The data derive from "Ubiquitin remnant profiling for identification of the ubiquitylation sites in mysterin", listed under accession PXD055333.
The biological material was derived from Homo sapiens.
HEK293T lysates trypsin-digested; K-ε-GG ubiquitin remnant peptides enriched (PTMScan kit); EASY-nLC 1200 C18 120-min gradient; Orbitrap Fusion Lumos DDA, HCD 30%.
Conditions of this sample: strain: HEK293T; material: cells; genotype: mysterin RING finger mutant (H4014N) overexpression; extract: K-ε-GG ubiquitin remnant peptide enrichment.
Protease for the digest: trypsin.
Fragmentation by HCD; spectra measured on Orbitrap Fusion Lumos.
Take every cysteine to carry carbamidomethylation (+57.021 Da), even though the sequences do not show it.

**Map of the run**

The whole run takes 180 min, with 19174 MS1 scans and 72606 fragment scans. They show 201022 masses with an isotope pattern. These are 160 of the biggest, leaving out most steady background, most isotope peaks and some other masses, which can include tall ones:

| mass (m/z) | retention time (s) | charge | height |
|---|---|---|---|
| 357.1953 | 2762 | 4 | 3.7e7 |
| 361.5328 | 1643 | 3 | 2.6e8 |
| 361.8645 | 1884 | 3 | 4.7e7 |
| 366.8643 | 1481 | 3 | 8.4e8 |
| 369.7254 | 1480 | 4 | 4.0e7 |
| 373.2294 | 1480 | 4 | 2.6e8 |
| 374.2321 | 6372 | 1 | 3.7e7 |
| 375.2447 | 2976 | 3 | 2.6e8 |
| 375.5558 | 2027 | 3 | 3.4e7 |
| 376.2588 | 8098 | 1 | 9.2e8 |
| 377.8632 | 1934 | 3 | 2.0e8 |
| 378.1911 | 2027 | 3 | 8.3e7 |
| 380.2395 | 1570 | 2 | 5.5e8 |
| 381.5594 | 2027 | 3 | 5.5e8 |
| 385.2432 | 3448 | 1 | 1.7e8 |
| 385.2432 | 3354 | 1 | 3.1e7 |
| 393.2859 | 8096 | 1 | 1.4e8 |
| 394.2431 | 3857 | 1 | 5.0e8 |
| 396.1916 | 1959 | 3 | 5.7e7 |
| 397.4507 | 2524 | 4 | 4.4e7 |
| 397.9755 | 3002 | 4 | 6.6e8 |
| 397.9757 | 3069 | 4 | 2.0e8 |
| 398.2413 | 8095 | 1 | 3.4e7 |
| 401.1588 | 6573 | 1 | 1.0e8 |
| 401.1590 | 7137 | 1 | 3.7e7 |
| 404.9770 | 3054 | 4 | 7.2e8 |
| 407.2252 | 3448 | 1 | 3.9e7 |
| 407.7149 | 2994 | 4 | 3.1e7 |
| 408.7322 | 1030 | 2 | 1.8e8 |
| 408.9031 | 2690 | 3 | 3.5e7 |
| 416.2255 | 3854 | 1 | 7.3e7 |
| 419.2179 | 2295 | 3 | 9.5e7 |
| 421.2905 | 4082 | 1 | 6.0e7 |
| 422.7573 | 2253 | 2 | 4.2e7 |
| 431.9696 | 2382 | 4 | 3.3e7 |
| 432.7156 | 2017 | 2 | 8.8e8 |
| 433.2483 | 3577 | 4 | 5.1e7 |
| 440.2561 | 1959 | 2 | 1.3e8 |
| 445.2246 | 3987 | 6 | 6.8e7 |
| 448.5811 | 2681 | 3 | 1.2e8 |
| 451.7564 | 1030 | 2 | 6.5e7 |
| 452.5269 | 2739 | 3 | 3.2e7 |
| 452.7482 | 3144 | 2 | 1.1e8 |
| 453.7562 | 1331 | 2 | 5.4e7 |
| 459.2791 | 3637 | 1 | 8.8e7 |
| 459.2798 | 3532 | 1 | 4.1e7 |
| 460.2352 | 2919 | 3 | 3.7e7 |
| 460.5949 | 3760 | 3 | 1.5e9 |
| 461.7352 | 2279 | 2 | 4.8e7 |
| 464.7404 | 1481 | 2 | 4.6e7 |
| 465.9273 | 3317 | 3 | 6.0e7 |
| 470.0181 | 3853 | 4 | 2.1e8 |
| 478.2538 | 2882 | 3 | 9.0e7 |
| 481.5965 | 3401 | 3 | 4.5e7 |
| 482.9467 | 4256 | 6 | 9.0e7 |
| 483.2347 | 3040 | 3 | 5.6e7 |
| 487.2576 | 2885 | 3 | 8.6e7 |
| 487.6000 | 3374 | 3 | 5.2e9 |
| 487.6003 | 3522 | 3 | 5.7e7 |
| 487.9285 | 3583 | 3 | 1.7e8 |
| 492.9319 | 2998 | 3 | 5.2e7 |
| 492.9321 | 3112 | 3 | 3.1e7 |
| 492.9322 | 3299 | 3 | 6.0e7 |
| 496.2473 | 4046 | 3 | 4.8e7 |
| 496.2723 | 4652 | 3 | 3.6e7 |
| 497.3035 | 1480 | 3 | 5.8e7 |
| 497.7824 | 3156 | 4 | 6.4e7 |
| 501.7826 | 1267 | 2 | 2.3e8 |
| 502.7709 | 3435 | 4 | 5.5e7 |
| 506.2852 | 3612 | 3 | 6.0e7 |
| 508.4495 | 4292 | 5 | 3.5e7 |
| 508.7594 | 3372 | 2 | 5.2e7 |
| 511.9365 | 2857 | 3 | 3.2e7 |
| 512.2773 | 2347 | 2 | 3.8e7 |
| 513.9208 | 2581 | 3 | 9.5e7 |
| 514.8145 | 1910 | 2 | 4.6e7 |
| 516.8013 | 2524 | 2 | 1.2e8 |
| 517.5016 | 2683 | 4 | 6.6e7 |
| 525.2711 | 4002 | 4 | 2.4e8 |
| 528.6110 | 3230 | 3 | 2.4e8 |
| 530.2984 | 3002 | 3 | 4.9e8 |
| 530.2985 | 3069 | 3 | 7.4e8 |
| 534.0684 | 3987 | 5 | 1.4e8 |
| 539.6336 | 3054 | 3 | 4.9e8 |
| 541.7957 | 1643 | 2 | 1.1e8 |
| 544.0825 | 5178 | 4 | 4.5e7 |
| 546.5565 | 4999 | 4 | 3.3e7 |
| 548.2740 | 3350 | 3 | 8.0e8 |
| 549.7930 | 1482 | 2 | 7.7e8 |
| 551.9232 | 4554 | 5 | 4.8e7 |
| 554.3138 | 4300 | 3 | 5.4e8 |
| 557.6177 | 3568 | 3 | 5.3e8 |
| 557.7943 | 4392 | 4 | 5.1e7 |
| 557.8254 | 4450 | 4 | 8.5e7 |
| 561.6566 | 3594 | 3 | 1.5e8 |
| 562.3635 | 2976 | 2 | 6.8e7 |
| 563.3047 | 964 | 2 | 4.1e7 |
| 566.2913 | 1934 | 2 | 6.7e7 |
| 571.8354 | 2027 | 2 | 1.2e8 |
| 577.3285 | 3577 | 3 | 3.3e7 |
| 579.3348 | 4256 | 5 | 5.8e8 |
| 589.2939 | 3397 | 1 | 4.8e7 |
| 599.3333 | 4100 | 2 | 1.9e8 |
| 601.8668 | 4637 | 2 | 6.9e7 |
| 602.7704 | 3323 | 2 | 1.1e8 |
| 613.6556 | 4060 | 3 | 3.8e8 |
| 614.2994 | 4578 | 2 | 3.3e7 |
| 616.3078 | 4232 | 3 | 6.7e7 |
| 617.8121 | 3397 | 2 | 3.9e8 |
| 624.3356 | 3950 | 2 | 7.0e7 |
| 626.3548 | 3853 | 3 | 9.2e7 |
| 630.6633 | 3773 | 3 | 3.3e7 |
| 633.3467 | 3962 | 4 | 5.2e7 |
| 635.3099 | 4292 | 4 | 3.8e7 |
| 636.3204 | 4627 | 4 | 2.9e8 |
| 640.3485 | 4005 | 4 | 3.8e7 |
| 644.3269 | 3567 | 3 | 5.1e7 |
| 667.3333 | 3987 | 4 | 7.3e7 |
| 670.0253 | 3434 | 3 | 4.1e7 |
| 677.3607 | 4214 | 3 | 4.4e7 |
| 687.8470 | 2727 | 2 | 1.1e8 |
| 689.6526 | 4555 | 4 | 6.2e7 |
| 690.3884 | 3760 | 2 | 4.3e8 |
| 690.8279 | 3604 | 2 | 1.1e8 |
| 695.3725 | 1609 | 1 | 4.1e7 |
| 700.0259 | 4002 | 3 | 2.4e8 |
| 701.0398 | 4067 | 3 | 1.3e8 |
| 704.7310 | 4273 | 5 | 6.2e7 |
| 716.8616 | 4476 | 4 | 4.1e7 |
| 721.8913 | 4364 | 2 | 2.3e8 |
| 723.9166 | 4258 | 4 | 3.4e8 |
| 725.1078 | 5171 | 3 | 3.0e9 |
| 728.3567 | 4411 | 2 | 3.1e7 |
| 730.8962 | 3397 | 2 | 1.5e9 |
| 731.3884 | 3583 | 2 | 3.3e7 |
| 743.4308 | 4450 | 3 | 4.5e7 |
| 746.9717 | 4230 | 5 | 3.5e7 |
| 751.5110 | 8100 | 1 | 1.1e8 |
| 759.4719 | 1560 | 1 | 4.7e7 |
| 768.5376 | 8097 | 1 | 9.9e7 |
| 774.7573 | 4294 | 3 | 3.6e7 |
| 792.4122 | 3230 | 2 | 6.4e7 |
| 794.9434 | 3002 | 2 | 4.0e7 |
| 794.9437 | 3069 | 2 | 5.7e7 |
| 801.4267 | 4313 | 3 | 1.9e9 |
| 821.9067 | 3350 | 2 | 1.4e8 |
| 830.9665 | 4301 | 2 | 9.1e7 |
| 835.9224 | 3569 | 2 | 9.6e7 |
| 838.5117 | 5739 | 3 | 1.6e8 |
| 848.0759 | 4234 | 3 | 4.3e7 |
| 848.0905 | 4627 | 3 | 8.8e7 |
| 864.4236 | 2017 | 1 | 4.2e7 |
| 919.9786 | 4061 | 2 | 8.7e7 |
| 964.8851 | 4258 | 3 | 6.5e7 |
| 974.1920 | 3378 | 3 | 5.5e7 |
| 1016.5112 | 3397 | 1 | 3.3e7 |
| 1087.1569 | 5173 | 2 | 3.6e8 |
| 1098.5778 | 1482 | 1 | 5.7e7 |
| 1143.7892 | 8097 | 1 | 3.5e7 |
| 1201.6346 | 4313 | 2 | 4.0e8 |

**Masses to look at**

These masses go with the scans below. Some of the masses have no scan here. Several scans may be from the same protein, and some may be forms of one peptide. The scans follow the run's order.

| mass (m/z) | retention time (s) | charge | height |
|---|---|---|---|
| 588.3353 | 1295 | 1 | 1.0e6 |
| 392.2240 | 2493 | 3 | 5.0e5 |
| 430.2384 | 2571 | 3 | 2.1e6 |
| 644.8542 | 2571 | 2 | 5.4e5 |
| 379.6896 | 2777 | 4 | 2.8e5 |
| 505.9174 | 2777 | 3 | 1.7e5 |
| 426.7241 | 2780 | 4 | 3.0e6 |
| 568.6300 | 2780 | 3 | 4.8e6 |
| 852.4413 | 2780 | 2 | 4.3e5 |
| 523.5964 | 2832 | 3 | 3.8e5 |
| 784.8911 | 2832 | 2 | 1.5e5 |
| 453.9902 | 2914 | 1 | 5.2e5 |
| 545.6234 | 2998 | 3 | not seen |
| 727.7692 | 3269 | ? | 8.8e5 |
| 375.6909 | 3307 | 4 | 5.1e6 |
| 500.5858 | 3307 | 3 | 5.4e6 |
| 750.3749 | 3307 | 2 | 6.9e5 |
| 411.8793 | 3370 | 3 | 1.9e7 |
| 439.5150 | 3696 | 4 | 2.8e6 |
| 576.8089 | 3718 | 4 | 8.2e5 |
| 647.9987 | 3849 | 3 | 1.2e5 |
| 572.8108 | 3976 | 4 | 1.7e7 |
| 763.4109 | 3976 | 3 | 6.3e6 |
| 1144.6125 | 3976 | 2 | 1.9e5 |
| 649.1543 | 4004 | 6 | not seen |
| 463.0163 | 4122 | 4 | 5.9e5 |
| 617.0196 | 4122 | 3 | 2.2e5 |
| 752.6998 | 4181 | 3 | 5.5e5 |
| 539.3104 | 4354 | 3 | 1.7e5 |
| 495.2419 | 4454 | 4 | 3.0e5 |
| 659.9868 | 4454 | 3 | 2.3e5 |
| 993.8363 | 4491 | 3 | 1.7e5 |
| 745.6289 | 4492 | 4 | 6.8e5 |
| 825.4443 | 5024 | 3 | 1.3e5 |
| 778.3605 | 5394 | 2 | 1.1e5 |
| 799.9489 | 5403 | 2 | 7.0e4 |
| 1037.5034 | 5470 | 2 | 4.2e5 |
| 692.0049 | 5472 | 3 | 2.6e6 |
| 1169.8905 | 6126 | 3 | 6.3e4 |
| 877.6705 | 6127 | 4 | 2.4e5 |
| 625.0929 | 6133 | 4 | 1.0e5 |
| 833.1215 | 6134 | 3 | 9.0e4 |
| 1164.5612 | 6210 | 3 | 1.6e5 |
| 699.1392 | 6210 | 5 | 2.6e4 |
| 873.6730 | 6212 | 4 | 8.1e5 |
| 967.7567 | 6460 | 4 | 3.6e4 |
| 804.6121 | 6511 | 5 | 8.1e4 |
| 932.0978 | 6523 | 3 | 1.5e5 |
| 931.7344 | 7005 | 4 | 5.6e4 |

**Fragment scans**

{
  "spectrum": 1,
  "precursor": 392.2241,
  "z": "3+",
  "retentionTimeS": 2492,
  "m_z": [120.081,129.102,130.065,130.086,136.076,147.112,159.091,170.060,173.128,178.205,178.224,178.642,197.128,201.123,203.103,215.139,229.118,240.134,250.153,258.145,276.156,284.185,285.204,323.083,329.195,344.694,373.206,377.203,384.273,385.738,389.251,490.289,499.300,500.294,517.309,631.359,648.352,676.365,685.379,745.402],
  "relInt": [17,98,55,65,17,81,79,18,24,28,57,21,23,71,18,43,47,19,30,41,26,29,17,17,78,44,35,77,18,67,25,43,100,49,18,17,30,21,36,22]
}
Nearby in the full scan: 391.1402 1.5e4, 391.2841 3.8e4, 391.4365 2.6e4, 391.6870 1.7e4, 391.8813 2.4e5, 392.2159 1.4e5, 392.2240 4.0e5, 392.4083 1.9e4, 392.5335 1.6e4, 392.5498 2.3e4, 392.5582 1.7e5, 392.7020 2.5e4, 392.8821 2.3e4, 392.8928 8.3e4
Identified fragments:
147.112 y1 +K
276.156 y2 +E
377.203 y3 +T
490.289 y4 +L
676.365 y5 +W
285.204 b2 +RK
384.273 b3 +V
499.300 b4 +D
250.153 b4++
685.379 b5 +W
129.102 y1-H2O
130.086 y1-NH3
258.145 y2-H2O
159.091 imm W
Top candidate: RKVDWLTEK
Probability correct: 0.99
From: Eukaryotic initiation factor 4A-I (EIF4A1, P60842) (or a close relative)

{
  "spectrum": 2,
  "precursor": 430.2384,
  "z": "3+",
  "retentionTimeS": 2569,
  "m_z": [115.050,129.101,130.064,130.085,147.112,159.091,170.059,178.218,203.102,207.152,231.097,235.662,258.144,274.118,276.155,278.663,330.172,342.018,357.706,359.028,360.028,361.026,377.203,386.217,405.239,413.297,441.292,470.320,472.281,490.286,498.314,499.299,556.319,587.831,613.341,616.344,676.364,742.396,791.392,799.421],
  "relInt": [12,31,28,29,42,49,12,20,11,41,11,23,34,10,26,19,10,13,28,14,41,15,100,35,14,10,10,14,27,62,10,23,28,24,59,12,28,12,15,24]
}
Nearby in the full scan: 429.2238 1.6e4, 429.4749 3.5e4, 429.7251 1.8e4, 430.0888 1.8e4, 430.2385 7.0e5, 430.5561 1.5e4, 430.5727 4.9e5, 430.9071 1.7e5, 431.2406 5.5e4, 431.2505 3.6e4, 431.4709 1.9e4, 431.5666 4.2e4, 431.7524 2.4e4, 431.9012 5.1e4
Relative to scan 1, the neutral mass is about 114.04 Da heavier. Recurring here: that scan's y1, y2, y3, y4 and y5. Moved by the same mass: that scan's b3 to 498.314, b4 to 613.341, b5 to 799.421.
Identified fragments:
147.112 y1 +K
276.155 y2 +E
377.203 y3 +T
490.286 y4 +L
676.364 y5 +W
791.392 y6 +D
498.314 b3 +RK(+114.04)V
613.341 b4 +D
799.421 b5 +W
129.101 y1-H2O
130.085 y1-NH3
258.144 y2-H2O
472.281 y4-H2O
330.172 y5-NH3++
470.320 a3
203.102 int(TE-CO)
231.097 int(TE)
159.091 imm W
Top candidate: RK(+114.04)VDWLTEK
Probability correct: 0.99
From: Eukaryotic initiation factor 4A-I (EIF4A1, P60842) (or a close relative)

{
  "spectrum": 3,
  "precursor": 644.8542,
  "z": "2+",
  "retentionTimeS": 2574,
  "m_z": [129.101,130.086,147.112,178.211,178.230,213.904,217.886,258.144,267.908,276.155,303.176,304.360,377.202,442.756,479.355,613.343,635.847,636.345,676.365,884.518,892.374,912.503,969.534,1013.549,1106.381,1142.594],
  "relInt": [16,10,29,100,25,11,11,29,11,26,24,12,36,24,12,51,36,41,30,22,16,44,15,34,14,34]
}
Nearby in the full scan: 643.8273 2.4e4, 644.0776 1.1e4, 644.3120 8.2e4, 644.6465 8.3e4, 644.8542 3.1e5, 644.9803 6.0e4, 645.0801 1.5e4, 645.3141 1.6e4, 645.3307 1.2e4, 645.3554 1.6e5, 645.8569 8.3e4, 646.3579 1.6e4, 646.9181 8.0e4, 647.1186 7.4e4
The same neutral mass as scan 2, in a different charge state and at about the same time. The peaks in common include that scan's b4, y1, y2, y3 and y5.
Identified fragments:
147.112 y1 +K
276.155 y2 +E
377.202 y3 +T
676.365 y5 +WL
613.343 b4
912.503 b6 +WL
1013.549 b7 +T
1142.594 b8 +E
129.101 y1-H2O
130.086 y1-NH3
258.144 y2-H2O
635.847 prec-H2O++
636.345 prec-NH3++
Top candidate: RK(+114.04)VDWLTEK
Probability correct: 0.99
From: Eukaryotic initiation factor 4A-I (EIF4A1, P60842) (or a close relative)

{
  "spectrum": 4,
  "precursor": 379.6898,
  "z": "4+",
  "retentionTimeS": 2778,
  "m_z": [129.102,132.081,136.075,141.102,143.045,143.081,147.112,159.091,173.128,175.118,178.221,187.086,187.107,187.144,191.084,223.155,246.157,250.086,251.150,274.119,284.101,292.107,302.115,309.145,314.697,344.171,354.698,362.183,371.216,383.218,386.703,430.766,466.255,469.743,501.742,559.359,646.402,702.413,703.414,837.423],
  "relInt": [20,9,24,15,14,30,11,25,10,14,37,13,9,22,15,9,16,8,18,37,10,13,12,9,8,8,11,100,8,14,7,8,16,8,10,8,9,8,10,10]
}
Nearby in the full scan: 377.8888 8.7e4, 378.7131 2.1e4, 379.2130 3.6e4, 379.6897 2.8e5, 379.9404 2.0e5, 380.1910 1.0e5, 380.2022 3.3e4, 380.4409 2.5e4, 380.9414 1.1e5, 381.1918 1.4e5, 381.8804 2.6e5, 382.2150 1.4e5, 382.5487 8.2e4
Identified fragments:
175.118 y1 +R
246.157 y2 +A
383.218 y3 +H
386.703 y5++ +K(+114.04)M(+15.99)
501.742 y7++ +TE
466.255 y4-CH4SO
354.698 y5-CH4SO++
469.743 y7-CH4SO++
187.107 a2
159.091 imm W
Top candidate: VDWLTEK(+114.04)M(+15.99)HAR
Probability correct: 0.90
From: Eukaryotic initiation factor 4A-I (EIF4A1, P60842) (or a close relative)

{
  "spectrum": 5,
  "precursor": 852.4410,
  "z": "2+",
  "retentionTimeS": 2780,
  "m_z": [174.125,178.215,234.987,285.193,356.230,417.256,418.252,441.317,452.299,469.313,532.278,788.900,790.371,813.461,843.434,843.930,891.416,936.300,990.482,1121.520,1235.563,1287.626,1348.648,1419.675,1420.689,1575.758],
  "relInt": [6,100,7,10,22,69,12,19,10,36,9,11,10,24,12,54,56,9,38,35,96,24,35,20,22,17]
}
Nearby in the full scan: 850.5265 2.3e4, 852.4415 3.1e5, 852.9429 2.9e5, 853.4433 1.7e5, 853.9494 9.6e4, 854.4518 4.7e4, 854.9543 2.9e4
Identified fragments:
417.256 y2 +K(+114.04)R
532.278 y3 +D
790.371 y5 +EE
891.416 y6 +T
990.482 y7 +V
1121.520 y8 +M
1235.563 y9 +N
1348.648 y10 +I
1419.675 y11 +A
1575.758 y13 +GV
285.193 b3 +KGV
356.230 b4 +A
469.313 b5 +I
813.461 b8 +NMV
1287.626 b12
441.317 a5
843.434 prec-H2O++
843.930 prec-NH3++
1420.689 y11 M+1
Top candidate: KGVAINMVTEEDK(+114.04)R
Probability correct: 0.99
From: Eukaryotic initiation factor 4A-I (EIF4A1, P60842)

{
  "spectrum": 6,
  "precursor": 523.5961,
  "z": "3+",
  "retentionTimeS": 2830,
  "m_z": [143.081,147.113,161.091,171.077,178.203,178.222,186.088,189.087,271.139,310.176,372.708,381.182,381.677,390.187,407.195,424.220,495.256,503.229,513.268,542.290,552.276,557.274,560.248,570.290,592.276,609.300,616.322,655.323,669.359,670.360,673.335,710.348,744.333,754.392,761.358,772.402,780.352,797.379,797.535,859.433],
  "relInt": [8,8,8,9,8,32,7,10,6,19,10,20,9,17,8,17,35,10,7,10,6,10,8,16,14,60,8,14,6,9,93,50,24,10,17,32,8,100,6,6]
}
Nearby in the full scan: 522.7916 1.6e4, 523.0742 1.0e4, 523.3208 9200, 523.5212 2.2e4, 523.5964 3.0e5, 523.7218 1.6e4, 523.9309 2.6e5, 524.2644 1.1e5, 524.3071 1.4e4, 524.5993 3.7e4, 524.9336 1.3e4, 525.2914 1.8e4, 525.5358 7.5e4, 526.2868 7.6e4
Identified fragments:
147.113 y1 +K
310.176 y2 +Y
424.220 y3 +N
495.256 y4 +A
609.300 y5 +N
710.348 y6 +T
797.379 y7 +S
503.229 b3 +MK(+114.04)E
673.335 b5 +LG
772.402 b6 +V
859.433 b7 +S
407.195 y3-NH3
592.276 y5-NH3
780.352 y7-NH3
390.187 y7-H2O++
655.323 b5-H2O
754.392 b6-H2O
161.091 int(ST-CO)
171.077 int(ST-H2O)
186.088 int(NA)
189.087 int(ST)
542.290 int(K(+114.04)ELG)
Top candidate: MK(+114.04)ELGVSTNANYK
Probability correct: 0.99
From: Ubiquitin-like domain-containing CTD phosphatase 1 (UBLCP1, Q8WVY7)

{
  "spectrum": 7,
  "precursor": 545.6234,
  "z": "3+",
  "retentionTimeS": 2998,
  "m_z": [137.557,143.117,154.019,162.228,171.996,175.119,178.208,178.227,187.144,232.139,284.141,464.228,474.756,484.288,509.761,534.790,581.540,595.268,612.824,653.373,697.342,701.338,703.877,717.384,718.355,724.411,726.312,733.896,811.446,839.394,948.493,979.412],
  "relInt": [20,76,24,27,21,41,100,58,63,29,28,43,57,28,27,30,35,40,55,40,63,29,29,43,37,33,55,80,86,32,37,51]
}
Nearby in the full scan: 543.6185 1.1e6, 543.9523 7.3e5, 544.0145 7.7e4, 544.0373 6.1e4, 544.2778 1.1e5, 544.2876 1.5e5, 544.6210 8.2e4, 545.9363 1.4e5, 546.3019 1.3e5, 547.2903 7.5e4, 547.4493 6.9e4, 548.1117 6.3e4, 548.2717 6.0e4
Identified fragments:
175.119 y1 +R
464.228 y4 +MGT
595.268 y5 +M
726.312 y6 +M
839.394 y7 +I
697.342 y11++
Top candidate: LKPNTK(+114.04)IMMMGTR
Probability correct: 0.90
Close rivals: LK(+114.04)PNTKIMMMGTR (0.05)
From: Ubiquitin-like domain-containing CTD phosphatase 1 (UBLCP1, Q8WVY7)

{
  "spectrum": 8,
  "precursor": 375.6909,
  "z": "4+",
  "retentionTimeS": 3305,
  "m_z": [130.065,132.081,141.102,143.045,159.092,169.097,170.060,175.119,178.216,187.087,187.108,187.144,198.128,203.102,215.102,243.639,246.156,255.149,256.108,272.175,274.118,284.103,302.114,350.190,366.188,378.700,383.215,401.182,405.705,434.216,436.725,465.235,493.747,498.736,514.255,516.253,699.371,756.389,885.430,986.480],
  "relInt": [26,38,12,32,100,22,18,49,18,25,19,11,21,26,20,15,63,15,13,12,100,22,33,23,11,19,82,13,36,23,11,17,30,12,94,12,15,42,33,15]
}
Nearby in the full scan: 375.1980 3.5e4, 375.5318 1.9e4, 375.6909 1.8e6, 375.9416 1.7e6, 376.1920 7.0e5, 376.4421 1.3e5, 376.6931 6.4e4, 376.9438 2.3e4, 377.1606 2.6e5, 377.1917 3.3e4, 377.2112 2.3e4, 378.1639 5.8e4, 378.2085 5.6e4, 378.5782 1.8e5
Against scan 4, the neutral mass is about 16.00 Da lighter. Shared peaks include scan 4's y1, y2 and y3. Shifted by that mass, divided by the ion's charge: scan 4's y5++ to 378.700.
Identified fragments:
175.119 y1 +R
246.156 y2 +A
383.215 y3 +H
514.255 y4 +M
756.389 y5 +K(+114.04)
378.700 y5++
885.430 y6 +E
215.102 b2 +VD
401.182 b3 +W
493.747 b7++
366.188 y3-NH3
434.216 y6-H2O++
187.108 a2
274.118 int(DW-CO)
302.114 int(DW)
159.092 imm W
Top candidate: VDWLTEK(+114.04)MHAR
Probability correct: 0.99
From: Eukaryotic initiation factor 4A-I (EIF4A1, P60842) (or a close relative)

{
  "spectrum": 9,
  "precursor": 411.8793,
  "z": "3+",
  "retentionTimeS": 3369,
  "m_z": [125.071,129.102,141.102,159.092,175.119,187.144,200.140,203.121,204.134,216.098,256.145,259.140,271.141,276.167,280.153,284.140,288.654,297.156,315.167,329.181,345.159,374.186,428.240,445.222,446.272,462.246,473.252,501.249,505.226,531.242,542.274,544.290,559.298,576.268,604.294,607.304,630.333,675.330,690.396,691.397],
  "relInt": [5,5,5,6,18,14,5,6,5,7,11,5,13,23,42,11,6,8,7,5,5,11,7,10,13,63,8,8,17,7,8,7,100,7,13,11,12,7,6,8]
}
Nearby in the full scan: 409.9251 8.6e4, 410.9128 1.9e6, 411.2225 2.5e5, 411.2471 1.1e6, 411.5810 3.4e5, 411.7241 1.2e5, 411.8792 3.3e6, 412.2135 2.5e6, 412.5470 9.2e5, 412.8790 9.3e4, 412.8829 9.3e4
Identified fragments: none made
Top candidate: no peptide assigned

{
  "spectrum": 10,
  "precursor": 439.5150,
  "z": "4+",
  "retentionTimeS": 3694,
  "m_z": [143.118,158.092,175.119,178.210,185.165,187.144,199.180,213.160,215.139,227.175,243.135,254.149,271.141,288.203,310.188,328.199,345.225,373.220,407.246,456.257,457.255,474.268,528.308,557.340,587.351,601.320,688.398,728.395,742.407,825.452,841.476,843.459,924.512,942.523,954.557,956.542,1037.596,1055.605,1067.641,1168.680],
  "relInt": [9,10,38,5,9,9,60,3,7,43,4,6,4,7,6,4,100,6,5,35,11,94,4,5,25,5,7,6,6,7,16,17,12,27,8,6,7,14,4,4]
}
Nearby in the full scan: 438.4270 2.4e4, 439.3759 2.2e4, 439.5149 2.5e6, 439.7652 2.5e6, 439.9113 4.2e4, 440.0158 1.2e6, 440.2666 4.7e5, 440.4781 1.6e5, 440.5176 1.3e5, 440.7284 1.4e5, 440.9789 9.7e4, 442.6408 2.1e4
Identified fragments:
175.119 y1 +R
288.203 y2 +I
345.225 y3 +G
474.268 y4 +E
587.351 y5 +L
688.398 y6 +T
227.175 b2 +IL
954.557 b7
1067.641 b8 +L
158.092 y1-NH3
328.199 y3-NH3
456.257 y4-H2O
457.255 y8-NH3++
199.180 a2
185.165 int(LV-CO)
187.144 int(LT-CO)
213.160 int(LV)
215.139 int(LT)
243.135 int(EL)
Top candidate: ILVK(+114.04)KEELTLEGIR
Probability correct: 0.50
Close rivals: ILVKK(+114.04)EELTLEGIR (0.50)
From: Eukaryotic initiation factor 4A-I (EIF4A1, P60842)

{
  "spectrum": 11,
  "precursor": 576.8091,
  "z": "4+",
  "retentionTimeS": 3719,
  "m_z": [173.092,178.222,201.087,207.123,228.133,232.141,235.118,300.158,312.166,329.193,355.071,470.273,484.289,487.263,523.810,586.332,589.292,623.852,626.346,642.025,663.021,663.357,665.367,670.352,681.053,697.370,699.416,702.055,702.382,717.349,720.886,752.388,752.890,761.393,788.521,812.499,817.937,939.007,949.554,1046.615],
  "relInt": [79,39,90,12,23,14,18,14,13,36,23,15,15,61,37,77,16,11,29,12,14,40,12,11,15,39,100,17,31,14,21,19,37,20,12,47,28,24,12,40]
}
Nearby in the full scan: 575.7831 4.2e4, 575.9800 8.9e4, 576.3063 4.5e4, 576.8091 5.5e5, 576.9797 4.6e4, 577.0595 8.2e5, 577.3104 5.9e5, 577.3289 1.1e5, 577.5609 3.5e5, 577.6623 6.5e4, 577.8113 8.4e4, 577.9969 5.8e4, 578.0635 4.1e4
Identified fragments:
232.141 y2 +GR
329.193 y3 +P
487.263 y5 +GT
586.332 y6 +V
699.416 y7 +I
812.499 y8 +I
949.554 y9 +H
1046.615 y10 +P
523.810 y10++
623.852 y12++ +EA
697.370 y13++ +M(+15.99)
761.393 y14++ +Q
817.937 y15++ +L
939.007 y16++ +K(+114.04)
626.346 y16+++
702.055 y18+++ +VQ
201.087 b2 +AE
300.158 b3 +V
670.352 b5 +QK(+114.04)
312.166 y3-NH3
665.367 y13-CH4SO++
752.388 y14-H2O++
752.890 y14-NH3++
173.092 a2
207.123 int(PH-CO)
228.133 int(VQ)
235.118 int(PH)
470.273 int(VQK(+114.04))
484.289 int(QK(+114.04)L)
Top candidate: AEVQK(+114.04)LQM(+15.99)EAPHIIVGTPGR
Probability correct: 0.99
From: Eukaryotic initiation factor 4A-I (EIF4A1, P60842)

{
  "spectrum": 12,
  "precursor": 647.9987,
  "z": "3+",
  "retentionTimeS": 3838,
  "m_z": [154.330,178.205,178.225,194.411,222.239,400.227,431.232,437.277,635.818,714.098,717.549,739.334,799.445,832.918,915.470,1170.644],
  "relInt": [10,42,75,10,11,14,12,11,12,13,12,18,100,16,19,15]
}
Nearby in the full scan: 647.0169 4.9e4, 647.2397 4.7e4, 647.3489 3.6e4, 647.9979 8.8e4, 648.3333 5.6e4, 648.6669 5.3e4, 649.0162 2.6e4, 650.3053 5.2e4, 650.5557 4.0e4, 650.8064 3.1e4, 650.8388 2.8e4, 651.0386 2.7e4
Identified fragments:
431.232 y3 +QQR
799.445 y7
400.227 y7++
1170.644 y9 +EK(+114.04)
Top candidate: GIYAYGFEK(+114.04)PSAIQQR
Probability correct: 0.60
From: Eukaryotic initiation factor 4A-I (EIF4A1, P60842) (or a close relative), if the peptide is right

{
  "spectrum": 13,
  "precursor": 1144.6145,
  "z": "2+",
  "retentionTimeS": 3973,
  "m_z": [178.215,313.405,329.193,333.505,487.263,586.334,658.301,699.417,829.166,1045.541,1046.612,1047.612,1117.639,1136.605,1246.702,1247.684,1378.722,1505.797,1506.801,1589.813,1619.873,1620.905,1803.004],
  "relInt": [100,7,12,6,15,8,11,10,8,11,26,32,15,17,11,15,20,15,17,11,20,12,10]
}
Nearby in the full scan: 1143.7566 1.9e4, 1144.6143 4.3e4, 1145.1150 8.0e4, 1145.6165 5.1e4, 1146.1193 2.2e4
Relative to scan 11, this peptide measures about 15.99 Da lighter. Shared peaks include scan 11's y3, y5, y6, y7 and y10.
Identified fragments:
329.193 y3 +PGR
487.263 y5 +GT
586.334 y6 +V
699.417 y7 +I
1046.612 y10 +PHI
1117.639 y11 +A
1246.702 y12 +E
1505.797 y14 +QM
1589.813 b13
1047.612 y10 M+1
1506.801 y14 M+1
Top candidate: AEVQK(+114.04)LQMEAPHIIVGTPGR
Probability correct: 0.90
From: Eukaryotic initiation factor 4A-I (EIF4A1, P60842)

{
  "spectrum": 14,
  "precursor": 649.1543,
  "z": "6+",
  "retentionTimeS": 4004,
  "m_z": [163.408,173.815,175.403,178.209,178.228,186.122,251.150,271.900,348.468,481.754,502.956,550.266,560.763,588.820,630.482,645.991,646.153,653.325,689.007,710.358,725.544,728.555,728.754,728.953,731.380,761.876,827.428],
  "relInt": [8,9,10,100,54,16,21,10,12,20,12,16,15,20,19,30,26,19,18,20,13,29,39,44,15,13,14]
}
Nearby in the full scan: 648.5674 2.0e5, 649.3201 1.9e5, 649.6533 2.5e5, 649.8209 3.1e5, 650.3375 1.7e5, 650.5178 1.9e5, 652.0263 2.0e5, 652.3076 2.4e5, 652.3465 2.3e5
Identified fragments:
481.754 y9++
588.820 y11++ +TI
710.358 y13++ +NE
251.150 b2 +LH
646.153 prec-NH3^6
Top candidate: LHTFESHK(+114.04)DEIFQVHWSPHNETILASSGTDRR picked at isotope +1
Probability correct: 0.60
From: Histone-binding protein RBBP7 (RBBP7, Q16576), if the peptide is right

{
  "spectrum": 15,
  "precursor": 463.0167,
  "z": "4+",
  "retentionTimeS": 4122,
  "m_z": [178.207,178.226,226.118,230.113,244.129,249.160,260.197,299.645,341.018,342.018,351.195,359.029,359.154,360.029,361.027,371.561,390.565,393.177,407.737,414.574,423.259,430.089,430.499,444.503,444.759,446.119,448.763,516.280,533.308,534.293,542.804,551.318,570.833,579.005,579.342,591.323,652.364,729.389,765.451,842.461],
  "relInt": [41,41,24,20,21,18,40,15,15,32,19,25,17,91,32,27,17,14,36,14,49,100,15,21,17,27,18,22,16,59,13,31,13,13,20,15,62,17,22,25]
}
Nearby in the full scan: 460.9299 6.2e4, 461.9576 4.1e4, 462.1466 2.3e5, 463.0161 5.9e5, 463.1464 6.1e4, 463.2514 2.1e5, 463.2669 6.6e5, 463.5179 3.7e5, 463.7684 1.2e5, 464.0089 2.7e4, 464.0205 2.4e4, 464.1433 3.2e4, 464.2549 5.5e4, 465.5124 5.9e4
Identified fragments:
260.197 y2 +LK
423.259 y3 +Y
551.318 y4 +Q
652.364 y5 +T
765.451 y6 +L
244.129 b2 +DK
359.154 b3 +D
842.461 b7
542.804 b8++ +K(+114.04)
533.308 y4-H2O
534.293 y4-NH3
226.118 b2-H2O
299.645 b5-H2O++
393.177 int(TQY)
Top candidate: DKDKELLK(+114.04)LTQYLK
Probability correct: 0.98
From: Ubiquitin-like domain-containing CTD phosphatase 1 (UBLCP1, Q8WVY7)

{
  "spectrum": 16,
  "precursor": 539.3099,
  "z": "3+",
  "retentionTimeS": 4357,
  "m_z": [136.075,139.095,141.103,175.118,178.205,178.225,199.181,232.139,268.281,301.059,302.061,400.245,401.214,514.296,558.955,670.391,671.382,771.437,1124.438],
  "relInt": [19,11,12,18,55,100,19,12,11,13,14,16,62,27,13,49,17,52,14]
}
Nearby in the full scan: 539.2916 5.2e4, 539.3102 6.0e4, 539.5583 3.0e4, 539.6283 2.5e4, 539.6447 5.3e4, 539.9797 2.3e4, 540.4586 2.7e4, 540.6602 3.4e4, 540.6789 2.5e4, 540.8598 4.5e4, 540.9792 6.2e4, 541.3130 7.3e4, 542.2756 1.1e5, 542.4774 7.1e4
Identified fragments:
175.118 y1 +R
401.214 y3 +PE
514.296 y4 +L
670.391 y6 +GV
771.437 y7 +T
Top candidate: QFLK(+114.04)TLTGVLPER
Probability correct: 0.90
From: Ubiquitin-like domain-containing CTD phosphatase 1 (UBLCP1, Q8WVY7)

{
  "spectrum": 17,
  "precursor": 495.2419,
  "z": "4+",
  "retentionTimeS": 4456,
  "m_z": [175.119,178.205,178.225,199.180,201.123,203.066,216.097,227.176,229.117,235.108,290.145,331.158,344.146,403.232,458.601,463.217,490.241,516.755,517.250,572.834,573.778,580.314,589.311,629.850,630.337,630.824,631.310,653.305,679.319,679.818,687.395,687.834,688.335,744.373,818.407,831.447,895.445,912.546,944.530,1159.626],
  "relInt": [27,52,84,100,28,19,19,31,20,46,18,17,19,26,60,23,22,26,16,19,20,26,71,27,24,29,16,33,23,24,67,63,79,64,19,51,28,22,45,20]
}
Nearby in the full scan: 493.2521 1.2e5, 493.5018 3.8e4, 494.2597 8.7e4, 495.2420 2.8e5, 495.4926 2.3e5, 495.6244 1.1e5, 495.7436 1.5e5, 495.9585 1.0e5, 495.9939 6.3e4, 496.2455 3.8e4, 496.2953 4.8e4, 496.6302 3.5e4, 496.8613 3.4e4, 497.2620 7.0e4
Identified fragments:
175.119 y1 +R
490.241 y3 +WE
653.305 y4 +Y
895.445 y5 +K(+114.04)
516.755 y6++ +H
573.778 y7++ +N
687.834 y9++ +DL
744.373 y10++ +L
229.117 b2 +LD
344.146 b3 +D
679.319 y9-NH3++
201.123 a2
679.818 y9-NH3++ M+1
688.335 y9++ M+1
Top candidate: LDDFLDLNHK(+114.04)YWER
Probability correct: 0.99
From: Ubiquitin-like domain-containing CTD phosphatase 1 (UBLCP1, Q8WVY7)

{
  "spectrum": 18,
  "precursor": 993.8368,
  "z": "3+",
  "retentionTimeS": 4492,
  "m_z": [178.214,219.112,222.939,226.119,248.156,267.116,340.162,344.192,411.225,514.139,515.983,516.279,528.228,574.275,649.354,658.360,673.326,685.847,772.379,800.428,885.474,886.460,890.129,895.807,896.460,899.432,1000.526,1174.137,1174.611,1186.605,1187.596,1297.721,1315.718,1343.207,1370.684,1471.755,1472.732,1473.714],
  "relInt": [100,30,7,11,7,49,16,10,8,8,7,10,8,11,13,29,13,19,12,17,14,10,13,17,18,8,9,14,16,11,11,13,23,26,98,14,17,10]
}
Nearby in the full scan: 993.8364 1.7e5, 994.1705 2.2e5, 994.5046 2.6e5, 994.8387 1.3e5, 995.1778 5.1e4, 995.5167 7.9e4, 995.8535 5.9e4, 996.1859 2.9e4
Identified fragments:
248.156 y2 +TK
411.225 y3 +Y
673.326 y5 +FD
772.379 y6 +V
885.474 y7 +L
1186.605 y10 +SDV
1370.684 y12 +PS
685.847 y12++
1471.755 y13 +T
1343.207 y23++
895.807 y23+++
267.116 a2
340.162 int(PQN)
516.279 int(ATK(+114.04)T)
574.275 int(PQNPH)
Top candidate: YMPQNPHIIATK(+114.04)TPSSDVLVFDYTK
Probability correct: 0.90
From: Histone-binding protein RBBP7 (RBBP7, Q16576)

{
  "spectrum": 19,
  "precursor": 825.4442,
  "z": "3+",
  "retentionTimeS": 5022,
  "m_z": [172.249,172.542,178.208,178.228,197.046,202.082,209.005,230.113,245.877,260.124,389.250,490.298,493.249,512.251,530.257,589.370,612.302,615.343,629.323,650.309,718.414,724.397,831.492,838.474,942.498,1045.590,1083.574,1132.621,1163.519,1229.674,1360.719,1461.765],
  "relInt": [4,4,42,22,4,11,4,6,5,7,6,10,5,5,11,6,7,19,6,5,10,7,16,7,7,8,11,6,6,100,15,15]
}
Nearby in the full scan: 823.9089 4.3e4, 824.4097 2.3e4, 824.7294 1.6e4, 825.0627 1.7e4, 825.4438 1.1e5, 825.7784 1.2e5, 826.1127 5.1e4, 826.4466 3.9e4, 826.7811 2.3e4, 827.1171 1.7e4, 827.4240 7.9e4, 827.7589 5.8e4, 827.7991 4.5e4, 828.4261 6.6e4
Identified fragments:
389.250 y2 +K(+114.04)K
490.298 y3 +T
589.370 y4 +V
718.414 y5 +E
831.492 y6 +L
1045.590 y8 +DV
1132.621 y9 +S
1229.674 y10 +P
615.343 y10++
1360.719 y11 +M
1461.765 y12 +T
202.082 b2 +SN
530.257 b5 +TQV
629.323 b6 +V
512.251 b5-H2O
612.302 b6-NH3
724.397 b7-H2O
838.474 b8-NH3
230.113 int(TQ)
260.124 int(SAT)
Top candidate: SNTQVVLLSATMPSDVLEVTK(+114.04)K
Probability correct: 0.99
From: Eukaryotic initiation factor 4A-I (EIF4A1, P60842)

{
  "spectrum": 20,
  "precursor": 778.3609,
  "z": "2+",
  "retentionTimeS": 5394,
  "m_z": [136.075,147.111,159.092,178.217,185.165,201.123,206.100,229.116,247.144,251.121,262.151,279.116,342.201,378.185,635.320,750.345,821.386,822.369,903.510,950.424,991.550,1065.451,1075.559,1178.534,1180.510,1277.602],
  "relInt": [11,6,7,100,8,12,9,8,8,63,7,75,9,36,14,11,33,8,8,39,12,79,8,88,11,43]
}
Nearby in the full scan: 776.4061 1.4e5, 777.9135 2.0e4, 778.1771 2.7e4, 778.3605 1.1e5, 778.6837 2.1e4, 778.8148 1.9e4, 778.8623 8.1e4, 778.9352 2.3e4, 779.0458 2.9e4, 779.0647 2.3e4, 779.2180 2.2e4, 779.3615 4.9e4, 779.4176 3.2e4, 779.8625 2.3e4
Identified fragments:
262.151 y2 +SR
635.320 y5 +EML
750.345 y6 +D
821.386 y7 +A
950.424 y8 +E
1065.451 y9 +D
1178.534 y10 +L
1277.602 y11 +V
279.116 b2 +MF
378.185 b3 +V
251.121 a2
201.123 int(LS)
247.144 int(FV)
Top candidate: MFVLDEADEMLSR
Probability correct: 0.99
From: Eukaryotic initiation factor 4A-I (EIF4A1, P60842) (or a close relative)

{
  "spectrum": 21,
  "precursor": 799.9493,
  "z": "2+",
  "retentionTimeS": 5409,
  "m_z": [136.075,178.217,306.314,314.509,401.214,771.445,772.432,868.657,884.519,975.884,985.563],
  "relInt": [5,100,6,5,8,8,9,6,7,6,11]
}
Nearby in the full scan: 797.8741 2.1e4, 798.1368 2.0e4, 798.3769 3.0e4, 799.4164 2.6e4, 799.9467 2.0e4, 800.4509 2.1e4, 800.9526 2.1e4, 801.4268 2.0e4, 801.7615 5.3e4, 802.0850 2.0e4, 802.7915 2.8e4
Identified fragments:
401.214 y3 +PER
771.445 y7
884.519 y8 +L
985.563 y9 +T
Top candidate: (-17.03)-QFLK(+114.04)TLTGVLPER
Probability correct: 0.90
From: Ubiquitin-like domain-containing CTD phosphatase 1 (UBLCP1, Q8WVY7)

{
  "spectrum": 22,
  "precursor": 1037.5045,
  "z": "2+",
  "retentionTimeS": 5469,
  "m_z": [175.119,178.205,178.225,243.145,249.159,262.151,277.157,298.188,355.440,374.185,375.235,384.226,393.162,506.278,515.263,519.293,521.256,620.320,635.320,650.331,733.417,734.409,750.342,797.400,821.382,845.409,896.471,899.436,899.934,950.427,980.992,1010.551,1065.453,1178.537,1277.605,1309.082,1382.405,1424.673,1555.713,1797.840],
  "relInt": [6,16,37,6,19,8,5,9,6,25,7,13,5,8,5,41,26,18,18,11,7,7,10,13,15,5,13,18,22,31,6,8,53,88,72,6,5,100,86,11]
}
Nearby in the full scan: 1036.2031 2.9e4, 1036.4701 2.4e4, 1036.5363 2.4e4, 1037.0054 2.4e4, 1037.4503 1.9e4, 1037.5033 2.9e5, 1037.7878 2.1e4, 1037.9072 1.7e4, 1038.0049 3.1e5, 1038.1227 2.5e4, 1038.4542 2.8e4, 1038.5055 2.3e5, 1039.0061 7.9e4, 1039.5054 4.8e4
Against scan 20, this peptide measures about 518.29 Da heavier. The peaks in common include that scan's y2, y5, y6, y7, y8, y9, y10 and y11. Shifted by that mass: that scan's b2 to 797.400 (b5 here), b3 to 896.471 (b6 here).
Identified fragments:
175.119 y1 +R
262.151 y2 +S
375.235 y3 +L
506.278 y4 +M
635.320 y5 +E
750.342 y6 +D
821.382 y7 +A
950.427 y8 +E
1065.453 y9 +D
1178.537 y10 +L
1277.605 y11 +V
1424.673 y12 +F
1555.713 y13 +M
1797.840 y14 +K(+114.04)
899.436 y14++
277.157 b2 +YI
519.293 b3 +K(+114.04)
650.331 b4 +M
797.400 b5 +F
896.471 b6 +V
249.159 a2
374.185 int(K(+114.04)M)
521.256 int(K(+114.04)MF)
620.320 int(K(+114.04)MFV)
899.934 y14++ M+1
Top candidate: YIK(+114.04)MFVLDEADEMLSR
Probability correct: 0.99
From: Eukaryotic initiation factor 4A-I (EIF4A1, P60842)

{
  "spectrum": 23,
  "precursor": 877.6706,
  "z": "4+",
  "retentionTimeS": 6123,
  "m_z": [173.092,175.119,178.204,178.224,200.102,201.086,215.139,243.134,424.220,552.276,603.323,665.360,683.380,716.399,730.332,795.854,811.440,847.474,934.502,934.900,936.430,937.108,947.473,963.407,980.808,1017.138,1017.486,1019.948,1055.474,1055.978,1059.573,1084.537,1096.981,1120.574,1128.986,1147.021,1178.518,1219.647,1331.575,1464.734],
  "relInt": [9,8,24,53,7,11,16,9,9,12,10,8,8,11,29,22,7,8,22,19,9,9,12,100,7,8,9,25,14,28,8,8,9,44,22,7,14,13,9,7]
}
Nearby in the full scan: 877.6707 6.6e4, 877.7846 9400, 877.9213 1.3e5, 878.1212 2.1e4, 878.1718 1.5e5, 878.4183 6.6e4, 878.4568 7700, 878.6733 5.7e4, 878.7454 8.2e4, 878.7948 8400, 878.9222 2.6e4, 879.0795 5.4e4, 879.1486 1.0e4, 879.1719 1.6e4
Identified fragments:
175.119 y1 +R
603.323 y6
716.399 y7 +I
947.473 y9 +AC
1084.537 y10 +H
730.332 y14++
795.854 y15++ +M
934.900 y17++ +DY
963.407 y18++ +G
1019.948 y19++ +L
1055.474 y20++ +A
1128.986 y21++ +M(+15.99)
1178.518 y22++ +V
243.134 b2 +EL
683.380 b6
811.440 b7 +Q
1096.981 y21-CH4SO++
424.220 b4-H2O
552.276 b5-H2O
665.360 b6-H2O
215.139 a2
200.102 int(AQ)
1055.978 y20++ M+1
Top candidate: ELAQQIQK(+114.04)VVM(+15.99)ALGDYMGASCHACIGGTNVR
Probability correct: 0.99
From: Eukaryotic initiation factor 4A-I (EIF4A1, P60842)

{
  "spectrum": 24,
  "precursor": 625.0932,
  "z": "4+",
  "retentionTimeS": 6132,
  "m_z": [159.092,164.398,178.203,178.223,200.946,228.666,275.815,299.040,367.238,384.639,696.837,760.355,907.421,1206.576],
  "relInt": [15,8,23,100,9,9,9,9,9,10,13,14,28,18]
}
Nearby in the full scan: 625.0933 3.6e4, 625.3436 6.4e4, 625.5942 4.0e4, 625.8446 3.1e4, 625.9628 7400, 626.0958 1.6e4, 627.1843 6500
Identified fragments:
760.355 y6
907.421 y7 +F
1206.576 y9 +GK(+114.04)
696.837 y10++ +W
159.092 imm W
Top candidate: GLIDVKPLGVIWGK(+114.04)FSEFYSK
Probability correct: 0.60
From: Ubiquitin-like domain-containing CTD phosphatase 1 (UBLCP1, Q8WVY7), if the peptide is right

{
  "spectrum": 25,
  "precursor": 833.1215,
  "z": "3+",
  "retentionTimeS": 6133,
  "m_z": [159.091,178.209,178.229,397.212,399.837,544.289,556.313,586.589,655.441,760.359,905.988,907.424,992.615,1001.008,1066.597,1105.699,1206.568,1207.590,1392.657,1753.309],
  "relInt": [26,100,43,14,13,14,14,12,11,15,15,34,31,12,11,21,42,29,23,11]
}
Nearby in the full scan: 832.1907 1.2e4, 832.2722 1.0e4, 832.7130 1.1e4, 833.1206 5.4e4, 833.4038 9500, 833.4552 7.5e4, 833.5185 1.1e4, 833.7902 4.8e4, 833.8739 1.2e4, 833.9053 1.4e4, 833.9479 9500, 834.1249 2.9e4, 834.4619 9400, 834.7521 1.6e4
Identified fragments:
397.212 y3 +YSK
760.359 y6 +SEF
907.424 y7 +F
1206.568 y9 +GK(+114.04)
1392.657 y10 +W
992.615 b10
1105.699 b11 +I
159.091 imm W
Top candidate: GLIDVKPLGVIWGK(+114.04)FSEFYSK
Probability correct: 0.90
From: Ubiquitin-like domain-containing CTD phosphatase 1 (UBLCP1, Q8WVY7)

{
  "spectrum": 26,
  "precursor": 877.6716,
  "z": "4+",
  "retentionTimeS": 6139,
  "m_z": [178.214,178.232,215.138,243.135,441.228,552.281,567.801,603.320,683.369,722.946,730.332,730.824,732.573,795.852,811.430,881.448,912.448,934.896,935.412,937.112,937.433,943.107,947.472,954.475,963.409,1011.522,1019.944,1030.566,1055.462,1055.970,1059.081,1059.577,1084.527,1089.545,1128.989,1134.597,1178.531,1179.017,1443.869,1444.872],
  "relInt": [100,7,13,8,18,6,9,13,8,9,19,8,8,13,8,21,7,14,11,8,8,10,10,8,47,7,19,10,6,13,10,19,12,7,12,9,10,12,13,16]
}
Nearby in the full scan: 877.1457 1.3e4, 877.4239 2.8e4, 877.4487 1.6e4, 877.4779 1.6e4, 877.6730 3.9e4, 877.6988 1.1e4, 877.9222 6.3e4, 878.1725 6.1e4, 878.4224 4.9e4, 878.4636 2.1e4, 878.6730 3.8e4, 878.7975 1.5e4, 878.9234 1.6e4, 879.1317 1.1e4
The same precursor as scan 23 and at about the same time. The peaks in common include that scan's y14++, y15++, y17++, y18++, y19++, y20++, y21++ and y22++.
Identified fragments:
603.320 y6
947.472 y9 +ACI
1084.527 y10 +H
730.332 y14++
795.852 y15++ +M
934.896 y17++ +DY
963.409 y18++ +G
1019.944 y19++ +L
1055.462 y20++ +A
1128.989 y21++ +M(+15.99)
1178.531 y22++ +V
243.135 b2 +EL
683.369 b6
811.430 b7 +Q
552.281 b5-H2O
215.138 a2
1055.970 y20++ M+1
Top candidate: ELAQQIQK(+114.04)VVM(+15.99)ALGDYMGASCHACIGGTNVR
Probability correct: 0.90
From: Eukaryotic initiation factor 4A-I (EIF4A1, P60842)

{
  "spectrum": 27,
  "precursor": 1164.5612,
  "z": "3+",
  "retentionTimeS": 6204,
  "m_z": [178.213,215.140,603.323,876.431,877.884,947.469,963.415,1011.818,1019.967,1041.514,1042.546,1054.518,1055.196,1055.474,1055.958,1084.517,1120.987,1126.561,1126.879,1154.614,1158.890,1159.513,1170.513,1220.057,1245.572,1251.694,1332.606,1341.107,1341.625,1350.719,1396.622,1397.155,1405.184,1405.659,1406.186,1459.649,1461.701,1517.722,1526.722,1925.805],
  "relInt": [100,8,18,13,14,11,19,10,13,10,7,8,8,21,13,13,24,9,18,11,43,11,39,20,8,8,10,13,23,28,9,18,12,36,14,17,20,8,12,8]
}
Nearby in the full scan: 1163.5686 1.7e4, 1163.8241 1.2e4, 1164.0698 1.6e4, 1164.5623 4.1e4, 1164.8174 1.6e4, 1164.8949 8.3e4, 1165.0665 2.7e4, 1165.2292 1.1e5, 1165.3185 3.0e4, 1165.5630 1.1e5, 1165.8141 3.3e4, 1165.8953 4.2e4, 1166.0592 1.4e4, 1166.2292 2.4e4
Relative to scan 23, the neutral mass is about 15.99 Da lighter. The peaks in common include scan 23's y6, y9, y10, y18++, y19++ and y20++. Moved by the same mass, divided by the ion's charge: that scan's y21++ to 1120.987, y22++ to 1170.513.
Identified fragments:
603.323 y6
876.431 y8 +CI
947.469 y9 +A
1084.517 y10 +H
1459.649 y14
1925.805 y18
963.415 y18++
1019.967 y19++ +L
1055.474 y20++ +A
1120.987 y21++ +M
1170.513 y22++ +V
1220.057 y23++ +V
1341.107 y24++ +K(+114.04)
1461.701 y26++ +IQ
1251.694 b10
1332.606 y24-NH3++
1396.622 y25-NH3++
215.140 a2
1158.890 prec-NH3+++
Top candidate: ELAQQIQK(+114.04)VVMALGDYMGASCHACIGGTNVR
Probability correct: 0.90
From: Eukaryotic initiation factor 4A-I (EIF4A1, P60842)

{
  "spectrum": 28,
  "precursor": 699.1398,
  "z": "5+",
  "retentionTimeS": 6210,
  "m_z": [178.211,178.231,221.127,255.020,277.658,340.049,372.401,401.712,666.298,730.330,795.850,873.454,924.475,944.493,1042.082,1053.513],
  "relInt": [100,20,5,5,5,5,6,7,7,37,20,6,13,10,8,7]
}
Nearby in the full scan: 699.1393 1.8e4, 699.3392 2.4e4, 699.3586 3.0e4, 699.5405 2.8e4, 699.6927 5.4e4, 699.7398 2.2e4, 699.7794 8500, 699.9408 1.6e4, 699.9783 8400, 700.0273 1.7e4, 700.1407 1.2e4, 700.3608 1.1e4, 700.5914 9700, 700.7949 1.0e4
Identified fragments:
666.298 y12++
730.330 y14++ +GA
795.850 y15++ +M
Top candidate: ELAQQIQK(+114.04)VVMALGDYMGASCHACIGGTNVR
Probability correct: 0.60
From: Eukaryotic initiation factor 4A-I (EIF4A1, P60842), if the peptide is right

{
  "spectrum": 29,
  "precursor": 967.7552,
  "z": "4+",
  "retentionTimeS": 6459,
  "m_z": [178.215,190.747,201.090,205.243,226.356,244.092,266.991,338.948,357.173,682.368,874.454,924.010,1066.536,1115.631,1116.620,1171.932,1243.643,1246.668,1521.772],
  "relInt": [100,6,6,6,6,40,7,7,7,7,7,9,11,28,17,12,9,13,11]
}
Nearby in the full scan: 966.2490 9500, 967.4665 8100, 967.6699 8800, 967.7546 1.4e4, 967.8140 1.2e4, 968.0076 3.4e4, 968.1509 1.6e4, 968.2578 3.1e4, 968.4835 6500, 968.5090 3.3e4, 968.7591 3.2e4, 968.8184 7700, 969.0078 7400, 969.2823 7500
Identified fragments:
1115.631 y10
682.368 y12++ +TM(+15.99)
1521.772 y14 +SA
924.010 y17++ +VLL
244.092 b2 +DQ
357.173 b3 +I
Top candidate: DQIYDIFQK(+114.04)LNSNTQVVLLSATM(+15.99)PSDVLEVTKK
Probability correct: 0.60
From: Eukaryotic initiation factor 4A-I (EIF4A1, P60842), if the peptide is right

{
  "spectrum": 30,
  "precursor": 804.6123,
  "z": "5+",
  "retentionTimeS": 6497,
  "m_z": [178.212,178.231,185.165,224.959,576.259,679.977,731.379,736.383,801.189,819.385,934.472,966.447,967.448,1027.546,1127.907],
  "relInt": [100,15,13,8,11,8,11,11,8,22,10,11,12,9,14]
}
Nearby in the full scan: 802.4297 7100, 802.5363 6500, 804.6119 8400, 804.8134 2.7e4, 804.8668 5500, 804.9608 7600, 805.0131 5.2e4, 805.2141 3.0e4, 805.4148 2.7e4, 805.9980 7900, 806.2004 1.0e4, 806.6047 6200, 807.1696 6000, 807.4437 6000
Identified fragments:
576.259 y5
819.385 y8 +GSV
966.447 y9 +F
934.472 b17++
185.165 a2
967.448 y9 M+1
Top candidate: IVDAK(+114.04)AIFTGHSAVVEDVAWHLLHESLFGSVADDQK
Probability correct: 0.60
From: Histone-binding protein RBBP7 (RBBP7, Q16576), if the peptide is right

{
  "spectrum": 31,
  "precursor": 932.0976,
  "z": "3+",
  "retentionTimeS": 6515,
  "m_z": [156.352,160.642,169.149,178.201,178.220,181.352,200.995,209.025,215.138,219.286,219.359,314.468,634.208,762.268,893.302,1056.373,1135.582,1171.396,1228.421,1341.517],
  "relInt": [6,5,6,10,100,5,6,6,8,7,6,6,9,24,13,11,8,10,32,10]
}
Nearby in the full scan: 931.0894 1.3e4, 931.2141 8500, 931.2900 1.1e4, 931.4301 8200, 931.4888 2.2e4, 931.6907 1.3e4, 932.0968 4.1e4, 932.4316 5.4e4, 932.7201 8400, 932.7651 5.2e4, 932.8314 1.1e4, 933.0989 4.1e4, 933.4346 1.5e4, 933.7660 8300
Identified fragments:
634.208 y5
762.268 y7 +GA
893.302 y8 +M
1056.373 y9 +Y
1171.396 y10 +D
1228.421 y11 +G
1341.517 y12 +L
215.138 a2
Top candidate: ELAQQIQK(+114.04)VVMALGDYMGASCHAC
Probability correct: 0.90
From: Eukaryotic initiation factor 4A-I (EIF4A1, P60842)

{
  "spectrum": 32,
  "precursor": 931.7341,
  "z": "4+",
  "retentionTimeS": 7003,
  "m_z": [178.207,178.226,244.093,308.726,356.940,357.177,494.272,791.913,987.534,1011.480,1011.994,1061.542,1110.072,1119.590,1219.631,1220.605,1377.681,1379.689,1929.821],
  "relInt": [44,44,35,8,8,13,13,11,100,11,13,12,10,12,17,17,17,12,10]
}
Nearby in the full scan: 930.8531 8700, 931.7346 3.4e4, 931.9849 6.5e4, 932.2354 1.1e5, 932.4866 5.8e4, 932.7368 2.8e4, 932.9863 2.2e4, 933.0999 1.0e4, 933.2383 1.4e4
Identified fragments:
987.534 y9
494.272 y9++
1219.631 y11 +TM
1377.681 y13 +SA
244.093 b2 +DQ
357.177 b3 +I
Top candidate: DQIYDIFQK(+114.04)LNSNTQVVLLSATMPSDVLEVTK
Probability correct: 0.60
From: Eukaryotic initiation factor 4A-I (EIF4A1, P60842), if the peptide is right

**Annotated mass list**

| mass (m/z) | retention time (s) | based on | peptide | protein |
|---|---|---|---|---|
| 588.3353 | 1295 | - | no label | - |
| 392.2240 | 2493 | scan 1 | RKVDWLTEK | EIF4A1 (or a close relative) |
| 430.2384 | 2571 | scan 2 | RK(+114.04)VDWLTEK | EIF4A1 (or a close relative) |
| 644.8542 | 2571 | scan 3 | RK(+114.04)VDWLTEK | EIF4A1 (or a close relative) |
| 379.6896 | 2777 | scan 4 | VDWLTEK(+114.04)M(+15.99)HAR | EIF4A1 (or a close relative) |
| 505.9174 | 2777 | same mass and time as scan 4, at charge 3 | VDWLTEK(+114.04)M(+15.99)HAR | EIF4A1 (or a close relative) |
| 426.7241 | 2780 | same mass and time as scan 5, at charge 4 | KGVAINMVTEEDK(+114.04)R | EIF4A1 |
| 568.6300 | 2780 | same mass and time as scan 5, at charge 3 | KGVAINMVTEEDK(+114.04)R | EIF4A1 |
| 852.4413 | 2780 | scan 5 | KGVAINMVTEEDK(+114.04)R | EIF4A1 |
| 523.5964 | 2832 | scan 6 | MK(+114.04)ELGVSTNANYK | UBLCP1 |
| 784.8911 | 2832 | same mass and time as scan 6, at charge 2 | MK(+114.04)ELGVSTNANYK | UBLCP1 |
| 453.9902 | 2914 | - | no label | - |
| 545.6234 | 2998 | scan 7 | LKPNTK(+114.04)IMMMGTR (site uncertain) | UBLCP1 |
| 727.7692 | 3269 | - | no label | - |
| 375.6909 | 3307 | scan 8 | VDWLTEK(+114.04)MHAR | EIF4A1 (or a close relative) |
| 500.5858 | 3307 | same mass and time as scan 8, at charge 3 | VDWLTEK(+114.04)MHAR | EIF4A1 (or a close relative) |
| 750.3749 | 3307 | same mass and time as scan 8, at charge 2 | VDWLTEK(+114.04)MHAR | EIF4A1 (or a close relative) |
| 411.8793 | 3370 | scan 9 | no label | - |
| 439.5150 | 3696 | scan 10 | ILVK(+114.04)KEELTLEGIR (site uncertain) | EIF4A1 |
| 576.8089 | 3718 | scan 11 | AEVQK(+114.04)LQM(+15.99)EAPHIIVGTPGR | EIF4A1 |
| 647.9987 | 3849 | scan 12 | GIYAYGFEK(+114.04)PSAIQQR (uncertain) | EIF4A1 (or a close relative), if the peptide is right |
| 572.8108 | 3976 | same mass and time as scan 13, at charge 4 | AEVQK(+114.04)LQMEAPHIIVGTPGR | EIF4A1 |
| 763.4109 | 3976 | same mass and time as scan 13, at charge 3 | AEVQK(+114.04)LQMEAPHIIVGTPGR | EIF4A1 |
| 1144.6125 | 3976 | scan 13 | AEVQK(+114.04)LQMEAPHIIVGTPGR | EIF4A1 |
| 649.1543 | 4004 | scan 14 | LHTFESHK(+114.04)DEIFQVHWSPHNETILASSGTDRR picked at isotope +1 (uncertain) | RBBP7, if the peptide is right |
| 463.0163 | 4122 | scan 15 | DKDKELLK(+114.04)LTQYLK | UBLCP1 |
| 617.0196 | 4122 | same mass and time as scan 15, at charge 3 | DKDKELLK(+114.04)LTQYLK | UBLCP1 |
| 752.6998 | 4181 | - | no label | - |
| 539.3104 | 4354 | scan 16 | QFLK(+114.04)TLTGVLPER | UBLCP1 |
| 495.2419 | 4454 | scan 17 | LDDFLDLNHK(+114.04)YWER | UBLCP1 |
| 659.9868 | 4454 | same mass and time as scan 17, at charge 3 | LDDFLDLNHK(+114.04)YWER | UBLCP1 |
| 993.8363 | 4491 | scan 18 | YMPQNPHIIATK(+114.04)TPSSDVLVFDYTK | RBBP7 |
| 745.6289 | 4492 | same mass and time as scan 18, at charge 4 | YMPQNPHIIATK(+114.04)TPSSDVLVFDYTK | RBBP7 |
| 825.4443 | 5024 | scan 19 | SNTQVVLLSATMPSDVLEVTK(+114.04)K | EIF4A1 |
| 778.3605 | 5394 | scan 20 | MFVLDEADEMLSR | EIF4A1 (or a close relative) |
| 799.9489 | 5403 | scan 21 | (-17.03)-QFLK(+114.04)TLTGVLPER | UBLCP1 |
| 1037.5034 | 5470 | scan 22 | YIK(+114.04)MFVLDEADEMLSR | EIF4A1 |
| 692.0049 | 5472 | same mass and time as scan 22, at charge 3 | YIK(+114.04)MFVLDEADEMLSR | EIF4A1 |
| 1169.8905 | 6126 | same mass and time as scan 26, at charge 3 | ELAQQIQK(+114.04)VVM(+15.99)ALGDYMGASCHACIGGTNVR | EIF4A1 |
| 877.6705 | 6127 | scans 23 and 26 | ELAQQIQK(+114.04)VVM(+15.99)ALGDYMGASCHACIGGTNVR | EIF4A1 |
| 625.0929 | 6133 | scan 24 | GLIDVKPLGVIWGK(+114.04)FSEFYSK (uncertain) | UBLCP1, if the peptide is right |
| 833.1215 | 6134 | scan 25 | GLIDVKPLGVIWGK(+114.04)FSEFYSK | UBLCP1 |
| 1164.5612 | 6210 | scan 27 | ELAQQIQK(+114.04)VVMALGDYMGASCHACIGGTNVR | EIF4A1 |
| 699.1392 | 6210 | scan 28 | ELAQQIQK(+114.04)VVMALGDYMGASCHACIGGTNVR (uncertain) | EIF4A1, if the peptide is right |
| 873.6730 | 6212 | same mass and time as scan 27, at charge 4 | ELAQQIQK(+114.04)VVMALGDYMGASCHACIGGTNVR | EIF4A1 |
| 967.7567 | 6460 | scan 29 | DQIYDIFQK(+114.04)LNSNTQVVLLSATM(+15.99)PSDVLEVTKK (uncertain) | EIF4A1, if the peptide is right |
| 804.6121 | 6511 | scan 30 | IVDAK(+114.04)AIFTGHSAVVEDVAWHLLHESLFGSVADDQK (uncertain) | RBBP7, if the peptide is right |
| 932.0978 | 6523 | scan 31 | ELAQQIQK(+114.04)VVMALGDYMGASCHAC | EIF4A1 |
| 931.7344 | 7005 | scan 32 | DQIYDIFQK(+114.04)LNSNTQVVLLSATMPSDVLEVTK (uncertain) | EIF4A1, if the peptide is right |

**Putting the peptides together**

- Scans 1, 2, 3, 4, 5, 8, 10, 11, 13, 19, 20, 22, 23, 26, 27 and 31: 10 peptides of Eukaryotic initiation factor 4A-I (EIF4A1, P60842). These scans cover residues 111-161, 175-190, 205-226, 234-247, 283-295 and 369-382 of its 406 residues. 3 of the peptides could also come from a close relative. Scans 12, 28, 29 and 32 may belong here too.
- Scans 6, 7, 15, 16, 17, 21 and 25: 6 peptides of Ubiquitin-like domain-containing CTD phosphatase 1 (UBLCP1, Q8WVY7). These scans cover residues 30-42, 66-78, 194-206, 225-245, 279-292 and 297-310 of its 318 residues. Scan 24 may belong here too.